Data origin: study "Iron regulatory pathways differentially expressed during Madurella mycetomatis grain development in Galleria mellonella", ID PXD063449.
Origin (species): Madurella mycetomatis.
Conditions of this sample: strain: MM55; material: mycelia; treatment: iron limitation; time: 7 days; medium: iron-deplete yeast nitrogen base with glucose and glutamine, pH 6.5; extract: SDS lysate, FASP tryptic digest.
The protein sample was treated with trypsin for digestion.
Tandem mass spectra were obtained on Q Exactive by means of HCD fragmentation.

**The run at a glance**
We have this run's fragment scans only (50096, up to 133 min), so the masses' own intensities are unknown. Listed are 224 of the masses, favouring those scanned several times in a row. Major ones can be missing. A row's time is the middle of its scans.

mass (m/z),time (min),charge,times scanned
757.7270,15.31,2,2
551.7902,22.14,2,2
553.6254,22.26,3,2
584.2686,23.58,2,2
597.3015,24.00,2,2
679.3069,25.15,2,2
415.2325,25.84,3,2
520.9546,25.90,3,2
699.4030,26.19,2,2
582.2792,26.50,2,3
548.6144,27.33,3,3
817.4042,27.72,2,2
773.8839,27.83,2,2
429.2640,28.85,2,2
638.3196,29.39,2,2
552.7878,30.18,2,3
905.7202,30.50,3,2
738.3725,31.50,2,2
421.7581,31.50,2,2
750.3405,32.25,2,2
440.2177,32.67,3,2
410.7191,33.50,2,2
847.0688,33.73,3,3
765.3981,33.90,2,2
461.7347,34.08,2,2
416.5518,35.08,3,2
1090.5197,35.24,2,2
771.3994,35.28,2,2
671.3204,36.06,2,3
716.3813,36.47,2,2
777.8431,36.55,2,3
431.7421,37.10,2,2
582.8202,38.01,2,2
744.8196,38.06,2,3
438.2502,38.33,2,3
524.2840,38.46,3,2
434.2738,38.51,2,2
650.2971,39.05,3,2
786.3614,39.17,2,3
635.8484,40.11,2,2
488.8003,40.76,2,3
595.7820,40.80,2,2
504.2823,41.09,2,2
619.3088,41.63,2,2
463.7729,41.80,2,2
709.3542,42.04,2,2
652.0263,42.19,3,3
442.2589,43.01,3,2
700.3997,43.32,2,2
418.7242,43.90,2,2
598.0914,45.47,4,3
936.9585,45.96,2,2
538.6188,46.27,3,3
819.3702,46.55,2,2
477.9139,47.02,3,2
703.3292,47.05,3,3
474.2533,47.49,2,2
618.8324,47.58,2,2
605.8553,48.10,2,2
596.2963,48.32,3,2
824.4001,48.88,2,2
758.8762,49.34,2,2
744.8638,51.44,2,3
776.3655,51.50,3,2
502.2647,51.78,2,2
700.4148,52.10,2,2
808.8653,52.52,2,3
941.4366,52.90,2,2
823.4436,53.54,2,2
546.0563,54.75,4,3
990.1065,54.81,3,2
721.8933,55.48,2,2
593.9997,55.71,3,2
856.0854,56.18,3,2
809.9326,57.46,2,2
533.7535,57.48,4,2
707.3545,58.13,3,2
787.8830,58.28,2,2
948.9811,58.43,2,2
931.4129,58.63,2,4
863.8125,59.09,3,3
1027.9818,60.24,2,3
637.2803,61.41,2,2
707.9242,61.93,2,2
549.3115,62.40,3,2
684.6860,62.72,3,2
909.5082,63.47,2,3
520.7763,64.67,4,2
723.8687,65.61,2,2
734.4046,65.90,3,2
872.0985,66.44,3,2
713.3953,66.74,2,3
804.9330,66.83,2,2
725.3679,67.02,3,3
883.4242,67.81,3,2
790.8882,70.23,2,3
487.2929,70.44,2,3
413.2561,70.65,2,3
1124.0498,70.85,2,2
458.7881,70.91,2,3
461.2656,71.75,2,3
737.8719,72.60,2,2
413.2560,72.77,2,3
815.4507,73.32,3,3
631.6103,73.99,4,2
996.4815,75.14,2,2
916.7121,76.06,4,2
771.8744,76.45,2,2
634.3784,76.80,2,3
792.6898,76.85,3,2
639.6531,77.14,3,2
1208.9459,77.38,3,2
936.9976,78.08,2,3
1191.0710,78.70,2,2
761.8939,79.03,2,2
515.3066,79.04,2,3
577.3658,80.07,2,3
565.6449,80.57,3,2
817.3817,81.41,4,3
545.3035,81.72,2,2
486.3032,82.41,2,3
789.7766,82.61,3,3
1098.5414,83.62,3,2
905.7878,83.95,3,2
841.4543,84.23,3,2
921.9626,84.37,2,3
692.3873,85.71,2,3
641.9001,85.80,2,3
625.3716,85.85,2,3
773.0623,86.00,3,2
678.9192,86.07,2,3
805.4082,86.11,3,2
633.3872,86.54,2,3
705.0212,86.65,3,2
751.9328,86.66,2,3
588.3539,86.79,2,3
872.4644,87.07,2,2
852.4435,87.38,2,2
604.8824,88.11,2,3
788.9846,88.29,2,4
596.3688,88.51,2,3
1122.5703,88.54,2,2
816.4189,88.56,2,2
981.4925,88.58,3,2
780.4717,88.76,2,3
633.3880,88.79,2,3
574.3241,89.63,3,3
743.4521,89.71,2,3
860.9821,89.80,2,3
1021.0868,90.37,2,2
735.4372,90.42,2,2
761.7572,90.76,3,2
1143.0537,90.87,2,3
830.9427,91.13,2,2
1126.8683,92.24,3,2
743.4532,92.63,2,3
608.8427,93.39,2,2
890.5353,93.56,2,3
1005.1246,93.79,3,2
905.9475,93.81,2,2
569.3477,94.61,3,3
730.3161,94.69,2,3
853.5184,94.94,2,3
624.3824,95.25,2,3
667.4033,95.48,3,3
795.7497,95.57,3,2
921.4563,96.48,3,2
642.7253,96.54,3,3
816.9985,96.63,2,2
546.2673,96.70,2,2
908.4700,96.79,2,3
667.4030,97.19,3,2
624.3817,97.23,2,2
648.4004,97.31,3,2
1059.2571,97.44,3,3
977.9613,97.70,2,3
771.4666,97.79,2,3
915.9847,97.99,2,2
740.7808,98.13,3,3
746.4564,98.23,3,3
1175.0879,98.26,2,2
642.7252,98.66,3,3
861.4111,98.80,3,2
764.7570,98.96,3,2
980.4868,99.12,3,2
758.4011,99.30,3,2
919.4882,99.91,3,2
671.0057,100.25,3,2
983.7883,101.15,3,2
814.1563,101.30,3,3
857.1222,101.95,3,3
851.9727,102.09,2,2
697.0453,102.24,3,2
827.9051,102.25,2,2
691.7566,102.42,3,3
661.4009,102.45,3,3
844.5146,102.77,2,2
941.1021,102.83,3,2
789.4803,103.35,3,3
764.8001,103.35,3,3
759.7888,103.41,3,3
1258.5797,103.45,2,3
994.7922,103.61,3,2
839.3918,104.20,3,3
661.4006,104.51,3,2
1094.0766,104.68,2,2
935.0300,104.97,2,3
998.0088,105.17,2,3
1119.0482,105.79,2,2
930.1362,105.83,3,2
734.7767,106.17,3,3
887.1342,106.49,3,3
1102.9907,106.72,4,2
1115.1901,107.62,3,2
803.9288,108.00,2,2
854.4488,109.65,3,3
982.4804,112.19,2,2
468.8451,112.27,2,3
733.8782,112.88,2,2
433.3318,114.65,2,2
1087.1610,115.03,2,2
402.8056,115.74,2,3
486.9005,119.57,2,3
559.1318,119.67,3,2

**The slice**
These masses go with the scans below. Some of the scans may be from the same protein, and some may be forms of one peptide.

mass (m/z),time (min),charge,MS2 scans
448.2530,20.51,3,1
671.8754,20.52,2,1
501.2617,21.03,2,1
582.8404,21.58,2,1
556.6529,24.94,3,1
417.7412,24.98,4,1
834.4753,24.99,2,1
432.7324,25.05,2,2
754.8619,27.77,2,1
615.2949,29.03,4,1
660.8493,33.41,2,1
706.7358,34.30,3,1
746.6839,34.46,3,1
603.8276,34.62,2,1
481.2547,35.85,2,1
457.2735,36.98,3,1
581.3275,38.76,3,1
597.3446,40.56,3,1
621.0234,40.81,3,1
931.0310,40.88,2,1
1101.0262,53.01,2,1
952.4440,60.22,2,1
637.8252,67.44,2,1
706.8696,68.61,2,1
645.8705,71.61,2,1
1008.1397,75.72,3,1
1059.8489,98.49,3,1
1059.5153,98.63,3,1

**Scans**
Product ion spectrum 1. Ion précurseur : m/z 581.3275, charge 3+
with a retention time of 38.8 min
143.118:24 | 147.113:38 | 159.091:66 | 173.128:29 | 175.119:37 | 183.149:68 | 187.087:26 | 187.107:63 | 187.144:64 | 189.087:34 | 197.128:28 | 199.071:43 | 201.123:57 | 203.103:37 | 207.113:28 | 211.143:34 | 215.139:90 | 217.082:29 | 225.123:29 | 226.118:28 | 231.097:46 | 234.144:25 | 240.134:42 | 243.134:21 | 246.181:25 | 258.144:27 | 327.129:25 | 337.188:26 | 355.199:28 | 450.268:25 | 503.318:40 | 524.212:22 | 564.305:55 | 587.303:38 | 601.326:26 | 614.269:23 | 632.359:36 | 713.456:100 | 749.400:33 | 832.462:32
Peaks accounted for: y1 at 147.113, y4-NH3++ at 215.139, y2 at 246.181, y5 at 503.318, y7 at 713.456
Proposed peptide: IKDSLQDTQPIGSLVK [90%]
Source protein: RNA cytidine acetyltransferase (NAT10, A0A175W1I7)

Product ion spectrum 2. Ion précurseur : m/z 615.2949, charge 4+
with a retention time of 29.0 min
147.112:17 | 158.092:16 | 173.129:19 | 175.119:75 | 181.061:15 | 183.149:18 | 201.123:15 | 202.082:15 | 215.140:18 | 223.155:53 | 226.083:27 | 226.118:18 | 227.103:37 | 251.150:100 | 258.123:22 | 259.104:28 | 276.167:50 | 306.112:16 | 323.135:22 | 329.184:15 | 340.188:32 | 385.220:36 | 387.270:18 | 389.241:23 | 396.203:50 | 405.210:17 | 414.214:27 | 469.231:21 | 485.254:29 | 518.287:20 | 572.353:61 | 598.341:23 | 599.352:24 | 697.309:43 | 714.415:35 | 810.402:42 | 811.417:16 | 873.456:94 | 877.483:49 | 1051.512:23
Peaks accounted for: y1-NH3 at 158.092, y1 at 175.119, b2-H2O at 226.083, y2 at 276.167, internal-PLE at 340.188, y3 at 405.210, y6 at 714.415, y7 at 877.483
Proposed peptide: ENASGVHDDEAVDNKYVPLETR [90%]
Source protein: RNA cytidine acetyltransferase (NAT10, A0A175W1I7)

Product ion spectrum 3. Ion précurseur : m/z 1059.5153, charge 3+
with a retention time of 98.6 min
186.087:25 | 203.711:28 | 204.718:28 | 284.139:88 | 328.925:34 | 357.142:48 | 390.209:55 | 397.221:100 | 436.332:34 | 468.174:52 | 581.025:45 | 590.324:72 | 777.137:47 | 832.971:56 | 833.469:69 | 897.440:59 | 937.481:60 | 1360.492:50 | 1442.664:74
Peaks accounted for: b2 at 186.087, internal-PSGD at 357.142, y4 at 390.209, internal-IPW at 397.221, y6 at 590.324, y9 at 937.481, y13 at 1442.664
Proposed peptide: GQQPSGDLIPWLVSQQFQDDEFASLSGAR [60%]
Source protein: RNA cytidine acetyltransferase (NAT10, A0A175W1I7), if the peptide is right

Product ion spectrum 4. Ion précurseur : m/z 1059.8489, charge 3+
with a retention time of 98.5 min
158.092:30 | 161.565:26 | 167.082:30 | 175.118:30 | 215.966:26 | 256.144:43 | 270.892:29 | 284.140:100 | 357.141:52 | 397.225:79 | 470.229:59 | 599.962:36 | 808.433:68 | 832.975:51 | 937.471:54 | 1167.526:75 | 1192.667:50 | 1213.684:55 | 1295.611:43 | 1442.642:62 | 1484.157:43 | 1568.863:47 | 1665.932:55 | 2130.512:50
Peaks accounted for: a2 at 158.092, y1 at 175.118, internal-PSGD at 357.141, internal-IPW at 397.225, y8 at 808.433, y9 at 937.471, y11 at 1167.526, y13 at 1442.642
Proposed peptide: GQQPSGDLIPWLVSQQFQDDEFASLSGAR isolated at M+1 [60%]
Source protein: RNA cytidine acetyltransferase (NAT10, A0A175W1I7), if the peptide is right

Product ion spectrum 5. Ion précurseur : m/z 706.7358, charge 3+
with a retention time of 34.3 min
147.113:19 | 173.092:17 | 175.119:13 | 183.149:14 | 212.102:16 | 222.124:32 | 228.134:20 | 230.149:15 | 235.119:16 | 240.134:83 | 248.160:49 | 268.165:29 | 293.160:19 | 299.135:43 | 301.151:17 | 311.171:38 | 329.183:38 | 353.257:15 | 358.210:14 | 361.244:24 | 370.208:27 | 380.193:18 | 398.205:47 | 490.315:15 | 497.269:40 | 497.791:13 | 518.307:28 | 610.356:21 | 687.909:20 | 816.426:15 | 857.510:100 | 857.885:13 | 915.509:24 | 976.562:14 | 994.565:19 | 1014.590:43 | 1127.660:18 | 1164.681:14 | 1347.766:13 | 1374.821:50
Peaks accounted for: y1 at 147.113, internal-AT at 173.092, a2 at 230.149, b5-H2O++ at 235.119, b2-H2O at 240.134, y2 at 248.160, internal-PLG at 268.165, internal-PSN at 299.135, internal-SNV at 301.151, b3-H2O at 311.171, b3 at 329.183, internal-KATG at 358.210, y3 at 361.244, internal-PSNV at 398.205, b11-H2O++ at 497.269, y9++ at 497.791, internal-PLGIH at 518.307, internal-PSNVVI at 610.356, y13++ at 687.909, y8 at 857.510, y9-H2O at 976.562, y9 at 994.565, y11 at 1164.681, y13 at 1374.821
Proposed peptide: EKATGASVPLGIHPSNVVITK [90%]
Source protein: KOW domain-containing protein (MMYC01_202025, A0A175WEX7)

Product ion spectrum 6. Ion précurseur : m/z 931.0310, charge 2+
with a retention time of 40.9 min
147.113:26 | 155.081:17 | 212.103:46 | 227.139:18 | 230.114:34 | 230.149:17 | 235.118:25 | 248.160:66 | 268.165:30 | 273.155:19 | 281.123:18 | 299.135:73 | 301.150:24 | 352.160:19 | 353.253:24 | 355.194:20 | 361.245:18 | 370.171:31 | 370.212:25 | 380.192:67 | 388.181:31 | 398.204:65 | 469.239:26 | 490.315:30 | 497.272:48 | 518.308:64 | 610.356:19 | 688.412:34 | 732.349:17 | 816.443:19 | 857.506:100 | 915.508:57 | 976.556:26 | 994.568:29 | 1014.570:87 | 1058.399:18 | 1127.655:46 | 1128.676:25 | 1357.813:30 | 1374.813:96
Compared with scan 5, the neutral mass is about 257.14 Da lighter. Recurring here: scan 5's y1, y2, y3, y8, y9 and y13.
Peaks accounted for: y1 at 147.113, b2-H2O at 155.081, b3-H2O at 212.103, b3 at 230.114, y2-H2O at 230.149, y2 at 248.160, internal-PLG at 268.165, a4 at 273.155, internal-PSN-H2O at 281.123, internal-PSN at 299.135, b4 at 301.150, y3 at 361.245, b5-H2O at 370.171, b5 at 388.181, internal-PSNV at 398.204, b6-H2O at 469.239, internal-PSNVV at 497.272, internal-PLGIH at 518.308, internal-PSNVVI at 610.356, y8 at 857.506, y9-H2O at 976.556, y9 at 994.568, y13 at 1374.813
Proposed peptide: ATGASVPLGIHPSNVVITK [99%]
Source protein: KOW domain-containing protein (MMYC01_202025, A0A175WEX7)

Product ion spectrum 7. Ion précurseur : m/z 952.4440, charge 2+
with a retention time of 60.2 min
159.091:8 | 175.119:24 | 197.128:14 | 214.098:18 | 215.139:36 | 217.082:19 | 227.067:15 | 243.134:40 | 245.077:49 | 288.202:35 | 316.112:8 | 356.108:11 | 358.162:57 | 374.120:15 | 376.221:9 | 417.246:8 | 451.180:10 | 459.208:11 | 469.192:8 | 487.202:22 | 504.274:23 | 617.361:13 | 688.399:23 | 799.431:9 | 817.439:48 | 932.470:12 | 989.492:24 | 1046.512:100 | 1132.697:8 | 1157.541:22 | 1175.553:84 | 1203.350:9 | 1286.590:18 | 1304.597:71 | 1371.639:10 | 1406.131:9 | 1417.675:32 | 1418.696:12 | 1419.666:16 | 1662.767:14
Peaks accounted for: y1 at 175.119, a2 at 215.139, internal-SE at 217.082, internal-ED-H2O at 227.067, b2 at 243.134, internal-ED at 245.077, y2 at 288.202, internal-EEG at 316.112, internal-EDE-H2O at 356.108, b3 at 358.162, internal-EDE at 374.120, y3 at 417.246, a4 at 459.208, b4-H2O at 469.192, b4 at 487.202, y4 at 504.274, y5 at 617.361, y6 at 688.399, y7-H2O at 799.431, y7 at 817.439, y8 at 932.470, y9 at 989.492, y10 at 1046.512, y11-H2O at 1157.541, y11 at 1175.553, y12-H2O at 1286.590, y12 at 1304.597, y13 at 1417.675
Proposed peptide: LEDELEEGGDEALSELR [99%]
Source protein: RNA cytidine acetyltransferase (NAT10, A0A175W1I7)

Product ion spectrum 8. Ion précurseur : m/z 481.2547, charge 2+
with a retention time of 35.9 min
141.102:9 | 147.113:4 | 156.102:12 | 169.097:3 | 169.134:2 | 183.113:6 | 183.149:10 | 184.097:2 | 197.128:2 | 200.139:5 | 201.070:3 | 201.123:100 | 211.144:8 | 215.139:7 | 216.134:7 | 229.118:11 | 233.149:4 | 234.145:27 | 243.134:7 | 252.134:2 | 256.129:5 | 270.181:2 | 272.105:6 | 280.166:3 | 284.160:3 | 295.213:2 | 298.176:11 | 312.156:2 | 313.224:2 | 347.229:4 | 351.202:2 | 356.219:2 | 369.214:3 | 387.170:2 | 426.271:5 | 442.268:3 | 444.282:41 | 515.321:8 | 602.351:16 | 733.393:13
Peaks accounted for: internal-AP-CO at 141.102, y1 at 147.113, internal-AP at 169.097, internal-PL-CO at 183.149, a2 at 201.123, internal-PL at 211.144, y2-H2O at 216.134, b2 at 229.118, y2 at 234.145, internal-SAP at 256.129, internal-PLS-H2O at 280.166, internal-PLS at 298.176, y3 at 347.229, internal-SAPL at 369.214, internal-MSAP at 387.170, y4-H2O at 426.271, y4 at 444.282, y5 at 515.321, y6 at 602.351, y7 at 733.393
Proposed peptide: DIMSAPLSK [99%]
Source protein: KOW domain-containing protein (MMYC01_202025, A0A175WEX7)

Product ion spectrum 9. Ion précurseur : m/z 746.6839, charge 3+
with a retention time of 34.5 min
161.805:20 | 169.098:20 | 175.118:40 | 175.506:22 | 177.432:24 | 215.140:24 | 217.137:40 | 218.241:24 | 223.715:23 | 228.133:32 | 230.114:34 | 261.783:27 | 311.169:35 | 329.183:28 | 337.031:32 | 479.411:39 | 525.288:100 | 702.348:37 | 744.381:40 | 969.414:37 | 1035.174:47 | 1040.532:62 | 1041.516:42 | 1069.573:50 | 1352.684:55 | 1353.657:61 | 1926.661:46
Peaks accounted for: y1 at 175.118, b2 at 228.133, b3-H2O at 311.169, b3 at 329.183, y4 at 525.288, y8 at 1040.532, y11 at 1352.684
Proposed peptide: INTQGC(+57.02)PDPSQC(+57.02)ELLHVNR [90%]
Source protein: RNA cytidine acetyltransferase (NAT10, A0A175W1I7)

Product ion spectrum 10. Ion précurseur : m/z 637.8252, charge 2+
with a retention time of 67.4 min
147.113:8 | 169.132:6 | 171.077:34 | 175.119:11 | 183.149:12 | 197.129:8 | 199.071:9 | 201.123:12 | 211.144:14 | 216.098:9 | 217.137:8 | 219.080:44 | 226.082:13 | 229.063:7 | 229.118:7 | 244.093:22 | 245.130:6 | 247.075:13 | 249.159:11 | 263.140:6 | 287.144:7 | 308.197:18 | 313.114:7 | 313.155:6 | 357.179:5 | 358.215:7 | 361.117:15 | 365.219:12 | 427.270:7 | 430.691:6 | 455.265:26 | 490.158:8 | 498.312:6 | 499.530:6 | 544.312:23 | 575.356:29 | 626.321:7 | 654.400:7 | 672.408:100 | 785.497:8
Peaks accounted for: y1 at 147.113, internal-LP-CO at 183.149, y2-NH3 at 201.123, internal-LP at 211.144, internal-NE-CO at 216.098, a2 at 219.080, internal-NE-H2O at 226.082, b2-H2O at 229.063, internal-NE at 244.093, b2 at 247.075, internal-LPP at 308.197, internal-NEL at 357.179, internal-PLF at 358.215, b3 at 361.117, y3 at 365.219, internal-PPLF at 455.265, b4 at 490.158, y5 at 575.356, y6 at 672.408, y7 at 785.497
Proposed peptide: DMNELPPLFAK [99%]
Source protein: RNA cytidine acetyltransferase (NAT10, A0A175W1I7)

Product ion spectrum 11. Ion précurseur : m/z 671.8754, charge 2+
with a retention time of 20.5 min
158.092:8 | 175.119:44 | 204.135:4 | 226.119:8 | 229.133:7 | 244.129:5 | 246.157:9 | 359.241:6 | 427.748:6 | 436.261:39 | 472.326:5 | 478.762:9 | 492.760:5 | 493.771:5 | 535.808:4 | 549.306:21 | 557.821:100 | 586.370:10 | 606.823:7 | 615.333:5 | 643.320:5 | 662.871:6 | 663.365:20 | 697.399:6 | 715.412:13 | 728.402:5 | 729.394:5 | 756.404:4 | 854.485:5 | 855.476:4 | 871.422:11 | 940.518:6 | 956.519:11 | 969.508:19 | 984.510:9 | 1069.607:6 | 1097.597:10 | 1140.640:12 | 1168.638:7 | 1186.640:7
Peaks accounted for: y1-NH3 at 158.092, y1 at 175.119, y2-NH3 at 229.133, internal-DK at 244.129, y2 at 246.157, y3 at 359.241, y7-NH3++ at 427.748, y7++ at 436.261, y4 at 472.326, b8++ at 492.760, y8++ at 493.771, b9++ at 549.306, y9++ at 557.821, y5 at 586.370, y10-NH3++ at 606.823, y10++ at 615.333, p-H2O++ at 662.871, p-NH3++ at 663.365, y6-H2O at 697.399, y6 at 715.412, y7-NH3 at 854.485, b7 at 871.422, a8 at 956.519, y8-NH3 at 969.508, b8 at 984.510, a9 at 1069.607, b9 at 1097.597, a10 at 1140.640, b10 at 1168.638
Proposed peptide: LDKDRENILAR [99%]
Source protein: KOW domain-containing protein (MMYC01_202025, A0A175WEX7)

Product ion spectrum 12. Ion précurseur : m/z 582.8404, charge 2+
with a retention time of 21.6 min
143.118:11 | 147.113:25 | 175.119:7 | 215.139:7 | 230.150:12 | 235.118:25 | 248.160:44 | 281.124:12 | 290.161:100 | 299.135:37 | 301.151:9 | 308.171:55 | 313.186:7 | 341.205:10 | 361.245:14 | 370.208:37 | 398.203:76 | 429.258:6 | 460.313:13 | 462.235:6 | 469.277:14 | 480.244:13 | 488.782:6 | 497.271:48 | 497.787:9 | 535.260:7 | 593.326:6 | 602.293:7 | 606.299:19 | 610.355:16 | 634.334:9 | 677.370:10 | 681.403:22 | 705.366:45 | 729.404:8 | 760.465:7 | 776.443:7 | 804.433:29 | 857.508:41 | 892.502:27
Relative to scan 6, the neutral mass is about 696.38 Da lighter. Shared peaks include scan 6's y1, y2, y3 and y8.
Peaks accounted for: a2 at 143.118, y1 at 147.113, internal-IT at 215.139, y2-H2O at 230.150, internal-HP at 235.118, y2 at 248.160, internal-PSN-H2O at 281.124, b3-H2O at 290.161, internal-PSN at 299.135, internal-SNV at 301.151, b3 at 308.171, internal-NVV at 313.186, y3 at 361.245, internal-PSNV at 398.203, y8++ at 429.258, y4 at 460.313, y9-H2O++ at 488.782, internal-PSNVV at 497.271, y9++ at 497.787, b6 at 606.299, internal-PSNVVI at 610.355, a7 at 677.370, b7 at 705.366, a8 at 776.443, b8 at 804.433, y8 at 857.508
Proposed peptide: GIHPSNVVITK [99%]
Source protein: KOW domain-containing protein (MMYC01_202025, A0A175WEX7)

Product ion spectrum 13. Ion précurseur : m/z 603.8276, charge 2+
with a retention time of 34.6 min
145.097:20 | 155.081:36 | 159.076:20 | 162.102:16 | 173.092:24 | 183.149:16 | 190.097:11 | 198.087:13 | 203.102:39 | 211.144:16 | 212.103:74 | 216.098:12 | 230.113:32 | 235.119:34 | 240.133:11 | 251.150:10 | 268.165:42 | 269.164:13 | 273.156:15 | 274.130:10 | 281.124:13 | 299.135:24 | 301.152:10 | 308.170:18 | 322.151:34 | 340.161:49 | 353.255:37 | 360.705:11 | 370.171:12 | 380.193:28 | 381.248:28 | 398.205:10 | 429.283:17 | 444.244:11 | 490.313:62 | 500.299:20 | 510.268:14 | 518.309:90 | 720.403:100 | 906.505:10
Relative to scan 6, this peptide measures about 654.41 Da lighter. Shared peaks include that scan's b3 and b4. Shifted by that mass: that scan's y8 to 203.102 (y2 here), y9 to 340.161 (y3 here), y13 to 720.403 (y7 here).
Peaks accounted for: a2 at 145.097, b2-H2O at 155.081, internal-TG at 159.076, b2 at 173.092, internal-PL-CO at 183.149, internal-GAS-H2O at 198.087, y2 at 203.102, internal-PL at 211.144, b3-H2O at 212.103, internal-GAS at 216.098, b3 at 230.113, internal-HP at 235.119, internal-IH at 251.150, internal-PLG at 268.165, a4 at 273.156, b4 at 301.152, internal-GIH at 308.170, y3-H2O at 322.151, y3 at 340.161, y7++ at 360.705, b5-H2O at 370.171, internal-PLGI at 381.248, y5 at 510.268, internal-PLGIH at 518.309, y7 at 720.403, y9 at 906.505
Proposed peptide: ATGASVPLGIHPS [99%]
Source protein: KOW domain-containing protein (MMYC01_202025, A0A175WEX7)

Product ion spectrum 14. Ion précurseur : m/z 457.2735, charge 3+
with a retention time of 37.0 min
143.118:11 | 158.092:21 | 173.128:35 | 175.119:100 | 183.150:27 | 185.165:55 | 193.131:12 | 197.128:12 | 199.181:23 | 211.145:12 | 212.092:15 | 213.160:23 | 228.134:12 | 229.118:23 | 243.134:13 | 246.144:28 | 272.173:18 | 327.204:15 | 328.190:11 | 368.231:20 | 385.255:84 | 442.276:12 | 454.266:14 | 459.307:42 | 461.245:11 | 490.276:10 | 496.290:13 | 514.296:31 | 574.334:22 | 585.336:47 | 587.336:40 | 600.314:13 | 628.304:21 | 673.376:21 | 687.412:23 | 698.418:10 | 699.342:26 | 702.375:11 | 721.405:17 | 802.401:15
Peaks accounted for: y1-NH3 at 158.092, a2 at 173.128, y1 at 175.119, y3++ at 193.131, b6-NH3++ at 328.190, y3-NH3 at 368.231, y3 at 385.255, y4-H2O at 496.290, y4 at 514.296, y5 at 585.336, y6 at 698.418
Proposed peptide: SLKEITLAEPIR [90%]
Source protein: RNA cytidine acetyltransferase (NAT10, A0A175W1I7)

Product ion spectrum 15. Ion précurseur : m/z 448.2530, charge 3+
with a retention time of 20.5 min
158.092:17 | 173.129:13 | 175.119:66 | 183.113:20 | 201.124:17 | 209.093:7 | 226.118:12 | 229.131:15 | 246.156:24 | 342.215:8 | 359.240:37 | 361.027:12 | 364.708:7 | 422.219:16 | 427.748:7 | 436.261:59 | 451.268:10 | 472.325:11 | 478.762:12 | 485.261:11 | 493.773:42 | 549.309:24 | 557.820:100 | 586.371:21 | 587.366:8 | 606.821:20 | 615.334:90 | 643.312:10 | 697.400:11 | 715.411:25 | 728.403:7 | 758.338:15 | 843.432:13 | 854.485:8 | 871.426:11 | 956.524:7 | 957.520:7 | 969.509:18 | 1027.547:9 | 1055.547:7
Same neutral mass as scan 11, at another charge and at about the same time. Recurring here: that scan's y3, y4, y5, y6, y7++, y8++, y9++ and y10++.
Peaks accounted for: y1-NH3 at 158.092, y1 at 175.119, a2 at 201.124, y2-NH3 at 229.131, y2 at 246.156, y3-NH3 at 342.215, y3 at 359.240, y7-NH3++ at 427.748, y7++ at 436.261, y4 at 472.325, y8-NH3++ at 485.261, y8++ at 493.773, y9++ at 557.820, y5 at 586.371, y10-NH3++ at 606.821, y10++ at 615.334, y6-H2O at 697.400, y6 at 715.411, a7 at 843.432, y7-NH3 at 854.485, b7 at 871.426, y8-NH3 at 969.509
Proposed peptide: LDKDRENILAR [99%]
Source protein: KOW domain-containing protein (MMYC01_202025, A0A175WEX7)

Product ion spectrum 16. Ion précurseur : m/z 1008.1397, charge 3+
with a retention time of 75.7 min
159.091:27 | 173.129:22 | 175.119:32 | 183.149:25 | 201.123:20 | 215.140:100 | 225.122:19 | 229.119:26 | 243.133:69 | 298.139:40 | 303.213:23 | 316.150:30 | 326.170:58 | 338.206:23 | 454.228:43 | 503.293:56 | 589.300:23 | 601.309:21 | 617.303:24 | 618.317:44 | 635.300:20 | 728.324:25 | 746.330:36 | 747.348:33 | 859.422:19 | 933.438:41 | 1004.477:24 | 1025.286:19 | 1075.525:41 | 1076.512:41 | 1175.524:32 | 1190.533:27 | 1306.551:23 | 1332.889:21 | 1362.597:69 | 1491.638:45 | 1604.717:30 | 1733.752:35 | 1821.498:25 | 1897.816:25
Peaks accounted for: immonium W at 159.091, internal-SL-CO at 173.129, y1 at 175.119, internal-SL at 201.123, a2 at 215.140, b2-H2O at 225.122, internal-ID at 229.119, b2 at 243.133, internal-IDS-H2O at 298.139, y2 at 303.213, internal-IDS at 316.150, internal-PLD at 326.170, b3-H2O at 338.206, internal-PLDQ at 454.228, y4 at 503.293, y5 at 618.317, y13++ at 746.330, y7 at 933.438, y8 at 1004.477, y9 at 1075.525, y20++ at 1175.524, y10 at 1190.533, y12 at 1362.597, y13 at 1491.638, y14 at 1604.717, y15 at 1733.752
Proposed peptide: ELIDSLPLDQYEIEGDDAAWEDAEKR isolated at M+2 [99%]
Source protein: RNA cytidine acetyltransferase (NAT10, A0A175W1I7)

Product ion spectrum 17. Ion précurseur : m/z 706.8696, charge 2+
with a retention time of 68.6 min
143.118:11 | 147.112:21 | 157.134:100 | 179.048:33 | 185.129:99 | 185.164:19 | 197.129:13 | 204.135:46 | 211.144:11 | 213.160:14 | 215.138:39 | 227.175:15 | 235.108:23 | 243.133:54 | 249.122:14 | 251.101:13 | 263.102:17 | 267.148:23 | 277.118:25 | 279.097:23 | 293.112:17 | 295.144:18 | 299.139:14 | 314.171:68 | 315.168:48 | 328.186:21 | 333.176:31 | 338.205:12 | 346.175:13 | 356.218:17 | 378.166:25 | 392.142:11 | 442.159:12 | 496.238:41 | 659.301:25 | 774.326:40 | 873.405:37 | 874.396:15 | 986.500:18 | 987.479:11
Peaks accounted for: y1 at 147.112, a2 at 157.134, b2 at 185.129, internal-LV-CO at 185.164, y2 at 204.135, internal-LV at 213.160, internal-LE-CO at 215.138, internal-LL at 227.175, internal-LE at 243.133, internal-DY-CO at 251.101, internal-DY at 279.097, internal-YE at 293.112, b3 at 314.171, y3-H2O at 315.168, internal-LVD at 328.186, y3 at 333.176, internal-LEL-H2O at 338.205, internal-LEL at 356.218, internal-VDY at 378.166, internal-DYY at 442.159, y4 at 496.238, y5 at 659.301, y6 at 774.326, y7 at 873.405
Proposed peptide: ALELLVDYYEGK [99%]
Source protein: RNA cytidine acetyltransferase (NAT10, A0A175W1I7)

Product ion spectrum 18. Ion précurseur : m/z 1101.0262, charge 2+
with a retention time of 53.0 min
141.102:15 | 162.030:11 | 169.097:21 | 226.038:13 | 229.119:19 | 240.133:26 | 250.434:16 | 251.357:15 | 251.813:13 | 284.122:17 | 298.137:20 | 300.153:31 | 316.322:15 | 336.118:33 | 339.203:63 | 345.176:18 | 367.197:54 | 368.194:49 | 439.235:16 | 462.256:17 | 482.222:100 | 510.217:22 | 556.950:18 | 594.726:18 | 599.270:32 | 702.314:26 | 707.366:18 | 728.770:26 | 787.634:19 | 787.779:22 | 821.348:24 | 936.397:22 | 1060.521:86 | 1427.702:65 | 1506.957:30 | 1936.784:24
Peaks accounted for: nothing assigned
Proposed peptide: not identified

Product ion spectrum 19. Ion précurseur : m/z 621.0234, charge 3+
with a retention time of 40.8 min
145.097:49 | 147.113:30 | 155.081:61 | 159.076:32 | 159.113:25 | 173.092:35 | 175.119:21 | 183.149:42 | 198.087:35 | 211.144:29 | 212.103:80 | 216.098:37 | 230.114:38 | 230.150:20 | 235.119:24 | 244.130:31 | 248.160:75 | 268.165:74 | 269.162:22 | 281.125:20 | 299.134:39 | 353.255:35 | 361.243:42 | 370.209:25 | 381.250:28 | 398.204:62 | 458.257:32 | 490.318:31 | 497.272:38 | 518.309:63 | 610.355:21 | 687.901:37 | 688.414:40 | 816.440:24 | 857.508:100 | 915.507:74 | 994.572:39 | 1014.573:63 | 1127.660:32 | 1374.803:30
The same neutral mass as scan 6, in a different charge state and at about the same time. Shared peaks include that scan's b3, y1, y2, y3, y8, y9 and y13.
Peaks accounted for: a2 at 145.097, y1 at 147.113, b2-H2O at 155.081, b2 at 173.092, internal-GAS-H2O at 198.087, b3-H2O at 212.103, internal-GAS at 216.098, b3 at 230.114, y2-H2O at 230.150, y2 at 248.160, internal-PLG at 268.165, internal-PSN-H2O at 281.125, internal-PSN at 299.134, y3 at 361.243, internal-PLGI at 381.250, internal-PSNV at 398.204, internal-PSNVV at 497.272, internal-PLGIH at 518.309, internal-PSNVVI at 610.355, y13++ at 687.901, y8 at 857.508, y9 at 994.572, y13 at 1374.803
Proposed peptide: ATGASVPLGIHPSNVVITK [90%]
Source protein: KOW domain-containing protein (MMYC01_202025, A0A175WEX7)

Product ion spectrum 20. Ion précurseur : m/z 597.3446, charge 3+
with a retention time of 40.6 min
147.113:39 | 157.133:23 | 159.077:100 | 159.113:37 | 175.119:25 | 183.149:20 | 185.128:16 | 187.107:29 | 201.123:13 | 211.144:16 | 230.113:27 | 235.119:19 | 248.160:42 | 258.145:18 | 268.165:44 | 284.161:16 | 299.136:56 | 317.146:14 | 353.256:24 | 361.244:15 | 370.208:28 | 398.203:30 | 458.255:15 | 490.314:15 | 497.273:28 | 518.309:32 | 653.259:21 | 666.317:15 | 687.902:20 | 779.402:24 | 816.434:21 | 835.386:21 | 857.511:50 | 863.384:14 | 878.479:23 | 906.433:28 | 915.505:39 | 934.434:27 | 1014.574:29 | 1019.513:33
Compared with scan 6, the neutral mass is about 71.04 Da lighter. Recurring here: scan 6's y1, y2, y3 and y8. Moved by the same mass: that scan's b3 to 159.077 (b2 here), b4 to 230.113 (b3 here), b5 to 317.146 (b4 here).
Peaks accounted for: y1 at 147.113, b2 at 159.077, internal-SV-CO at 159.113, internal-PL-CO at 183.149, internal-SV at 187.107, internal-PL at 211.144, b3 at 230.113, internal-HP at 235.119, y2 at 248.160, internal-ASV at 258.145, internal-PLG at 268.165, internal-SVP at 284.161, b4-H2O at 299.136, b4 at 317.146, y3 at 361.244, b5-H2O at 398.203, b10-H2O++ at 458.255, internal-PSNVV at 497.273, internal-PLGIH at 518.309, y13++ at 687.902, y8 at 857.511, b10-H2O at 915.505
Proposed peptide: TGASVPLGIHPSNVVITK [90%]
Source protein: KOW domain-containing protein (MMYC01_202025, A0A175WEX7)

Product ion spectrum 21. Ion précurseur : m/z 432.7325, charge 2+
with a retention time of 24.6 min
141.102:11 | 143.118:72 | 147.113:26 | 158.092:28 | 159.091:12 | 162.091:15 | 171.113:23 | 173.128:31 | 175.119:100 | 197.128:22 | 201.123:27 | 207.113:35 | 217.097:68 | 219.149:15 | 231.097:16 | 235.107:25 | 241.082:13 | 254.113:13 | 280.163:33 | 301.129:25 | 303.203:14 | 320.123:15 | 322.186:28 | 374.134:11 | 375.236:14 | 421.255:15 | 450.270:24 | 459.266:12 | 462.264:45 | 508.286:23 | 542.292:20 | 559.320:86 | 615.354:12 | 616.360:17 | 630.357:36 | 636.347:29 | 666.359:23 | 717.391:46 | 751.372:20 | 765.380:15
Peaks accounted for: y1-NH3 at 158.092, internal-SI-CO at 173.128, y1 at 175.119, internal-SI at 201.123, a2 at 207.113, b2-H2O at 217.097, b2 at 235.107, y5++ at 280.163, y3 at 375.236, y4 at 462.264, y5-NH3 at 542.292, y5 at 559.320, y6 at 630.357, y7 at 717.391
Proposed peptide: FSAPSSIR [99%]
Source protein: KOW domain-containing protein (MMYC01_202025, A0A175WEX7)

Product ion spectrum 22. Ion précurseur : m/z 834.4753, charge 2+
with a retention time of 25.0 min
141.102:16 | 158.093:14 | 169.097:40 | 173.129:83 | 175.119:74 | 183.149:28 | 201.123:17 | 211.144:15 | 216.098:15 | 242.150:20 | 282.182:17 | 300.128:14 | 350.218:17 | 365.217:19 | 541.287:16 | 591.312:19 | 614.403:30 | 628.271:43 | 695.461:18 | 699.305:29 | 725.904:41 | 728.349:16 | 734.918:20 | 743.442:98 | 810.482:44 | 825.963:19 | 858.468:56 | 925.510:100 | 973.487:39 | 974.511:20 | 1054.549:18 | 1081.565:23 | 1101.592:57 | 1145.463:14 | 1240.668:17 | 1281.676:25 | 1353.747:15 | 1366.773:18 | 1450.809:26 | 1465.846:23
Peaks accounted for: y1-NH3 at 158.093, a2 at 173.129, y1 at 175.119, internal-IP-CO at 183.149, b2 at 201.123, internal-IP at 211.144, internal-QI at 242.150, y5 at 614.403, b6 at 695.461, y12-NH3++ at 725.904, y6 at 743.442, b7 at 810.482, p-NH3++ at 825.963, y7 at 858.468, b8 at 925.510, y8 at 973.487, b9 at 1054.549, y9 at 1101.592, y10-NH3 at 1240.668, b11 at 1281.676, y11-NH3 at 1353.747, y12-NH3 at 1450.809
Proposed peptide: SIPIRKDDEVQIVR [99%]
Source protein: KOW domain-containing protein (MMYC01_202025, A0A175WEX7)

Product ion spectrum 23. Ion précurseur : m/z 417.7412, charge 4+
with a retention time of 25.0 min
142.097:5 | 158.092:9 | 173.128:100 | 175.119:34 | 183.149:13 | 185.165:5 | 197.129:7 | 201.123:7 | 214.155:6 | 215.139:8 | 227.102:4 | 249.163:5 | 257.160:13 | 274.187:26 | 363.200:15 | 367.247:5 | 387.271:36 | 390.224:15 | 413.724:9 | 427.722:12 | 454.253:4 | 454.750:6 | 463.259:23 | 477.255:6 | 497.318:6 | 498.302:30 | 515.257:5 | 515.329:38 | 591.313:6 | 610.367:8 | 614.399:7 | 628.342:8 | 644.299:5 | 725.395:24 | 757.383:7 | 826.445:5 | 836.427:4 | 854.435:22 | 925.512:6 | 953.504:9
Same neutral mass as scan 22, in a different charge state and at about the same time. The peaks in common include that scan's b2, b8, y1 and y5.
Peaks accounted for: y1-NH3 at 158.092, a2 at 173.128, y1 at 175.119, b2 at 201.123, y2-NH3 at 257.160, y2 at 274.187, internal-PIR at 367.247, y3 at 387.271, b8-H2O++ at 454.253, b8-NH3++ at 454.750, b8++ at 463.259, y4-H2O at 497.318, y4-NH3 at 498.302, internal-RKDD at 515.257, y4 at 515.329, internal-PIRKD at 610.367, y5 at 614.399, internal-PIRKDD at 725.395, b8 at 925.512
Proposed peptide: SIPIRKDDEVQIVR [99%]
Source protein: KOW domain-containing protein (MMYC01_202025, A0A175WEX7)

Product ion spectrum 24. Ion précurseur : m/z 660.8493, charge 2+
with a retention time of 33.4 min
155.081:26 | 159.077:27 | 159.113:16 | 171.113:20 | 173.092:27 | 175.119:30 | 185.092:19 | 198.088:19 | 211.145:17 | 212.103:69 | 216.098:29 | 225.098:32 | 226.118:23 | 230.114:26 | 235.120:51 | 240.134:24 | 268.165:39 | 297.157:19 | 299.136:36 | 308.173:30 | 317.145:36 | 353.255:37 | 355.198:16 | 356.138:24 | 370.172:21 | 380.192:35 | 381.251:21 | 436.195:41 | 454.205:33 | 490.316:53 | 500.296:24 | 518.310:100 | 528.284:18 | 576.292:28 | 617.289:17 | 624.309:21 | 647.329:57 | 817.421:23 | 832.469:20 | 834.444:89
Against scan 13, the neutral mass is about 114.04 Da heavier. Recurring here: scan 13's b2 and b3. Moved by the same mass: scan 13's y2 to 317.145 (y3 here), y3 to 454.205 (y4 here), y5 to 624.309 (y6 here), y7 to 834.444 (y8 here).
Peaks accounted for: b2-H2O at 155.081, b2 at 173.092, internal-GAS-H2O at 198.088, b3-H2O at 212.103, internal-GAS at 216.098, b3 at 230.114, internal-PLG at 268.165, y3-H2O at 299.136, internal-GIH at 308.173, y3 at 317.145, internal-ASVP at 355.198, b5-H2O at 370.172, internal-PLGI at 381.251, y4-H2O at 436.195, y4 at 454.205, internal-PLGIH at 518.310, y6 at 624.309, y8-NH3 at 817.421, y8 at 834.444
Proposed peptide: ATGASVPLGIHPSN [90%]
Source protein: KOW domain-containing protein (MMYC01_202025, A0A175WEX7)

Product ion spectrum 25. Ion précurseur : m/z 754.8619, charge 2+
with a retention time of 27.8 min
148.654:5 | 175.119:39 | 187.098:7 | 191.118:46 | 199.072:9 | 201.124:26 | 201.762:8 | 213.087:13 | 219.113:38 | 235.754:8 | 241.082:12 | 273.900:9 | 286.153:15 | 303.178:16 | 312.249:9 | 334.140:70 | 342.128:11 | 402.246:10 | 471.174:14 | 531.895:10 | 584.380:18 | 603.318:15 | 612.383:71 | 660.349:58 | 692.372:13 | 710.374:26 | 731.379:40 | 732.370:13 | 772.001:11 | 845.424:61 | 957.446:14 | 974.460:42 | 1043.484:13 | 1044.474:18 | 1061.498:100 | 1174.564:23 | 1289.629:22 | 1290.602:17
Peaks accounted for: y1 at 175.119, a2 at 191.118, internal-LS at 201.124, b2 at 219.113, y2-NH3 at 286.153, y2 at 303.178, b3 at 334.140, y3 at 402.246, y5 at 603.318, y6 at 660.349, y7 at 731.379, y8 at 845.424, y9-NH3 at 957.446, y9 at 974.460, y10-H2O at 1043.484, y10-NH3 at 1044.474, y10 at 1061.498
Proposed peptide: FADLSENAGNSVQR isolated at M+1 [99%]
Source protein: RNA cytidine acetyltransferase (NAT10, A0A175W1I7)

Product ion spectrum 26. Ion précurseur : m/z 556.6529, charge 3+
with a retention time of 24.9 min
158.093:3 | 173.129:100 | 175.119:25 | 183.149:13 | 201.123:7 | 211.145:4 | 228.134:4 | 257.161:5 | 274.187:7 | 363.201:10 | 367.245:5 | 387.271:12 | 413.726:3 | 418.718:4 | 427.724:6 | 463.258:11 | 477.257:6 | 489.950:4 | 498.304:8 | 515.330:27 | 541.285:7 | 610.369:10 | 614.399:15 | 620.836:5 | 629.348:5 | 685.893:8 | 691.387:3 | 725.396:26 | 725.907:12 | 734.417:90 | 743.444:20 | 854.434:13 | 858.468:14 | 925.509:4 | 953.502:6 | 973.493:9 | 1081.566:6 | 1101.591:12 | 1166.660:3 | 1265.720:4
The same neutral mass as scan 22, at another charge and at about the same time. Recurring here: scan 22's b2, b8, y1, y5, y6, y7, y8 and y9.
Peaks accounted for: y1-NH3 at 158.093, a2 at 173.129, y1 at 175.119, internal-IP-CO at 183.149, b2 at 201.123, internal-IP at 211.145, internal-VQ at 228.134, y2-NH3 at 257.161, y2 at 274.187, internal-PIR at 367.245, y3 at 387.271, b8++ at 463.258, y12+++ at 489.950, y4-NH3 at 498.304, y4 at 515.330, internal-PIRKD at 610.369, y5 at 614.399, y10-NH3++ at 620.836, y10++ at 629.348, y11++ at 685.893, internal-PIRKDD at 725.396, y12-NH3++ at 725.907, y12++ at 734.417, y6 at 743.444, y7 at 858.468, b8 at 925.509, y8 at 973.493, y9 at 1101.591
Proposed peptide: SIPIRKDDEVQIVR [99%]
Source protein: KOW domain-containing protein (MMYC01_202025, A0A175WEX7)

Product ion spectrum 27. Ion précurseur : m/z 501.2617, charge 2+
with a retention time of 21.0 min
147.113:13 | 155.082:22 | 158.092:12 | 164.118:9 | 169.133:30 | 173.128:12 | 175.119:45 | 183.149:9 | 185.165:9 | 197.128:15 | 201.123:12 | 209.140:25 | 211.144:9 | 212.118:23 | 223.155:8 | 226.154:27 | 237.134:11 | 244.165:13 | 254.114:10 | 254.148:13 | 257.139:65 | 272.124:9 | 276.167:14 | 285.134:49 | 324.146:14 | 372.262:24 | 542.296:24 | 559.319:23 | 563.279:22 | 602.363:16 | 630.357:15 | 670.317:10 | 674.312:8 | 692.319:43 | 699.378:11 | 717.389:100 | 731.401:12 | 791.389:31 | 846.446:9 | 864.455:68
Relative to scan 21, the neutral mass is about 137.06 Da heavier. Recurring here: that scan's y1, y5, y6 and y7.
Peaks accounted for: y1-NH3 at 158.092, internal-SI-CO at 173.128, y1 at 175.119, internal-SI at 201.123, internal-PSS-H2O at 254.114, a2 at 257.139, internal-PSS at 272.124, b2 at 285.134, y5-NH3 at 542.296, y5 at 559.319, y6 at 630.357, y7-H2O at 699.378, y7 at 717.389, y8-H2O at 846.446, y8 at 864.455
Proposed peptide: HFSAPSSIR [99%]
Source protein: KOW domain-containing protein (MMYC01_202025, A0A175WEX7)

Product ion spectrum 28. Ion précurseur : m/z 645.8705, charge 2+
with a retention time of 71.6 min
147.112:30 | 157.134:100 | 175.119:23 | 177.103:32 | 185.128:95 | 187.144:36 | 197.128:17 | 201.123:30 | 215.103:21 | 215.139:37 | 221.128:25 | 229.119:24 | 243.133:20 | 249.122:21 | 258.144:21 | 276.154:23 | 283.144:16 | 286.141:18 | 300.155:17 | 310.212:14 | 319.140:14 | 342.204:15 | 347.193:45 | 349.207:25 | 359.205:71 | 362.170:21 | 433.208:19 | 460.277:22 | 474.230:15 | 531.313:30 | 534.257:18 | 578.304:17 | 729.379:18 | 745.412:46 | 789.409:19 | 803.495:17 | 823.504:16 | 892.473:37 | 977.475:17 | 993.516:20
Peaks accounted for: y1 at 147.112, a2 at 157.134, b2 at 185.128, internal-LT-CO at 187.144, internal-LT-H2O at 197.128, internal-VD at 215.103, internal-LT at 215.139, internal-TF-CO at 221.128, internal-TF at 249.122, y2-H2O at 258.144, y2 at 276.154, internal-VDA at 286.141, internal-DAI at 300.155, y3 at 347.193, internal-FVD at 362.170, internal-FVDA at 433.208, y4 at 460.277, y5 at 531.313, y7 at 745.412, y8 at 892.473, y9 at 993.516
Proposed peptide: ALLTFVDAIAEK [99%]
Source protein: RNA cytidine acetyltransferase (NAT10, A0A175W1I7)

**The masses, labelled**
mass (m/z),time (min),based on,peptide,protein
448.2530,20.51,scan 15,LDKDRENILAR,KOW domain-containing protein (A0A175WEX7)
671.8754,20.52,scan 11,LDKDRENILAR,KOW domain-containing protein (A0A175WEX7)
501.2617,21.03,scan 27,HFSAPSSIR,KOW domain-containing protein (A0A175WEX7)
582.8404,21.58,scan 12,GIHPSNVVITK,KOW domain-containing protein (A0A175WEX7)
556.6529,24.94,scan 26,SIPIRKDDEVQIVR,KOW domain-containing protein (A0A175WEX7)
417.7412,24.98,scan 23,SIPIRKDDEVQIVR,KOW domain-containing protein (A0A175WEX7)
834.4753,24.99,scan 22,SIPIRKDDEVQIVR,KOW domain-containing protein (A0A175WEX7)
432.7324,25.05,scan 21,FSAPSSIR,KOW domain-containing protein (A0A175WEX7)
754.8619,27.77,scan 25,FADLSENAGNSVQR isolated at M+1,NAT10
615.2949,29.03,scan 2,ENASGVHDDEAVDNKYVPLETR,NAT10
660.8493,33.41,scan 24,ATGASVPLGIHPSN,KOW domain-containing protein (A0A175WEX7)
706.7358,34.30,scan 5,EKATGASVPLGIHPSNVVITK,KOW domain-containing protein (A0A175WEX7)
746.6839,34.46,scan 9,INTQGC(+57.02)PDPSQC(+57.02)ELLHVNR,NAT10
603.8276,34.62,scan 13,ATGASVPLGIHPS,KOW domain-containing protein (A0A175WEX7)
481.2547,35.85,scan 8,DIMSAPLSK,KOW domain-containing protein (A0A175WEX7)
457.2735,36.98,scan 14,SLKEITLAEPIR,NAT10
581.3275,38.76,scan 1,IKDSLQDTQPIGSLVK,NAT10
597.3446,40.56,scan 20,TGASVPLGIHPSNVVITK,KOW domain-containing protein (A0A175WEX7)
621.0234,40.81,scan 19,ATGASVPLGIHPSNVVITK,KOW domain-containing protein (A0A175WEX7)
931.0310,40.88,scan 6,ATGASVPLGIHPSNVVITK,KOW domain-containing protein (A0A175WEX7)
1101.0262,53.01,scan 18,no label,-
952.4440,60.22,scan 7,LEDELEEGGDEALSELR,NAT10
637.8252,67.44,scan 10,DMNELPPLFAK,NAT10
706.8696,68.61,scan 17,ALELLVDYYEGK,NAT10
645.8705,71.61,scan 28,ALLTFVDAIAEK,NAT10
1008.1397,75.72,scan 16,ELIDSLPLDQYEIEGDDAAWEDAEKR isolated at M+2,NAT10
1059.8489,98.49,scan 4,GQQPSGDLIPWLVSQQFQDDEFASLSGAR isolated at M+1 (uncertain),"NAT10, if the peptide is right"
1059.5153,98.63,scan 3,GQQPSGDLIPWLVSQQFQDDEFASLSGAR (uncertain),"NAT10, if the peptide is right"

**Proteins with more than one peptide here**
- Scans 1, 2, 7, 9, 10, 14, 16, 17, 25 and 28: 10 peptides of RNA cytidine acetyltransferase (NAT10, A0A175W1I7). These scans cover residues 239-254, 264-275, 468-479, 505-523, 653-678, 701-711, 946-984 and 989-1014 of its 1066 residues. Scans 3 and 4 may belong here too.
- Scans 5, 6, 8, 11, 12, 13, 15, 19, 20, 21, 22, 23, 24, 26 and 27: 11 peptides of KOW domain-containing protein (MMYC01_202025, A0A175WEX7). These scans cover residues 23-31, 33-41, 51-64, 92-112 and 115-125 of its 142 residues.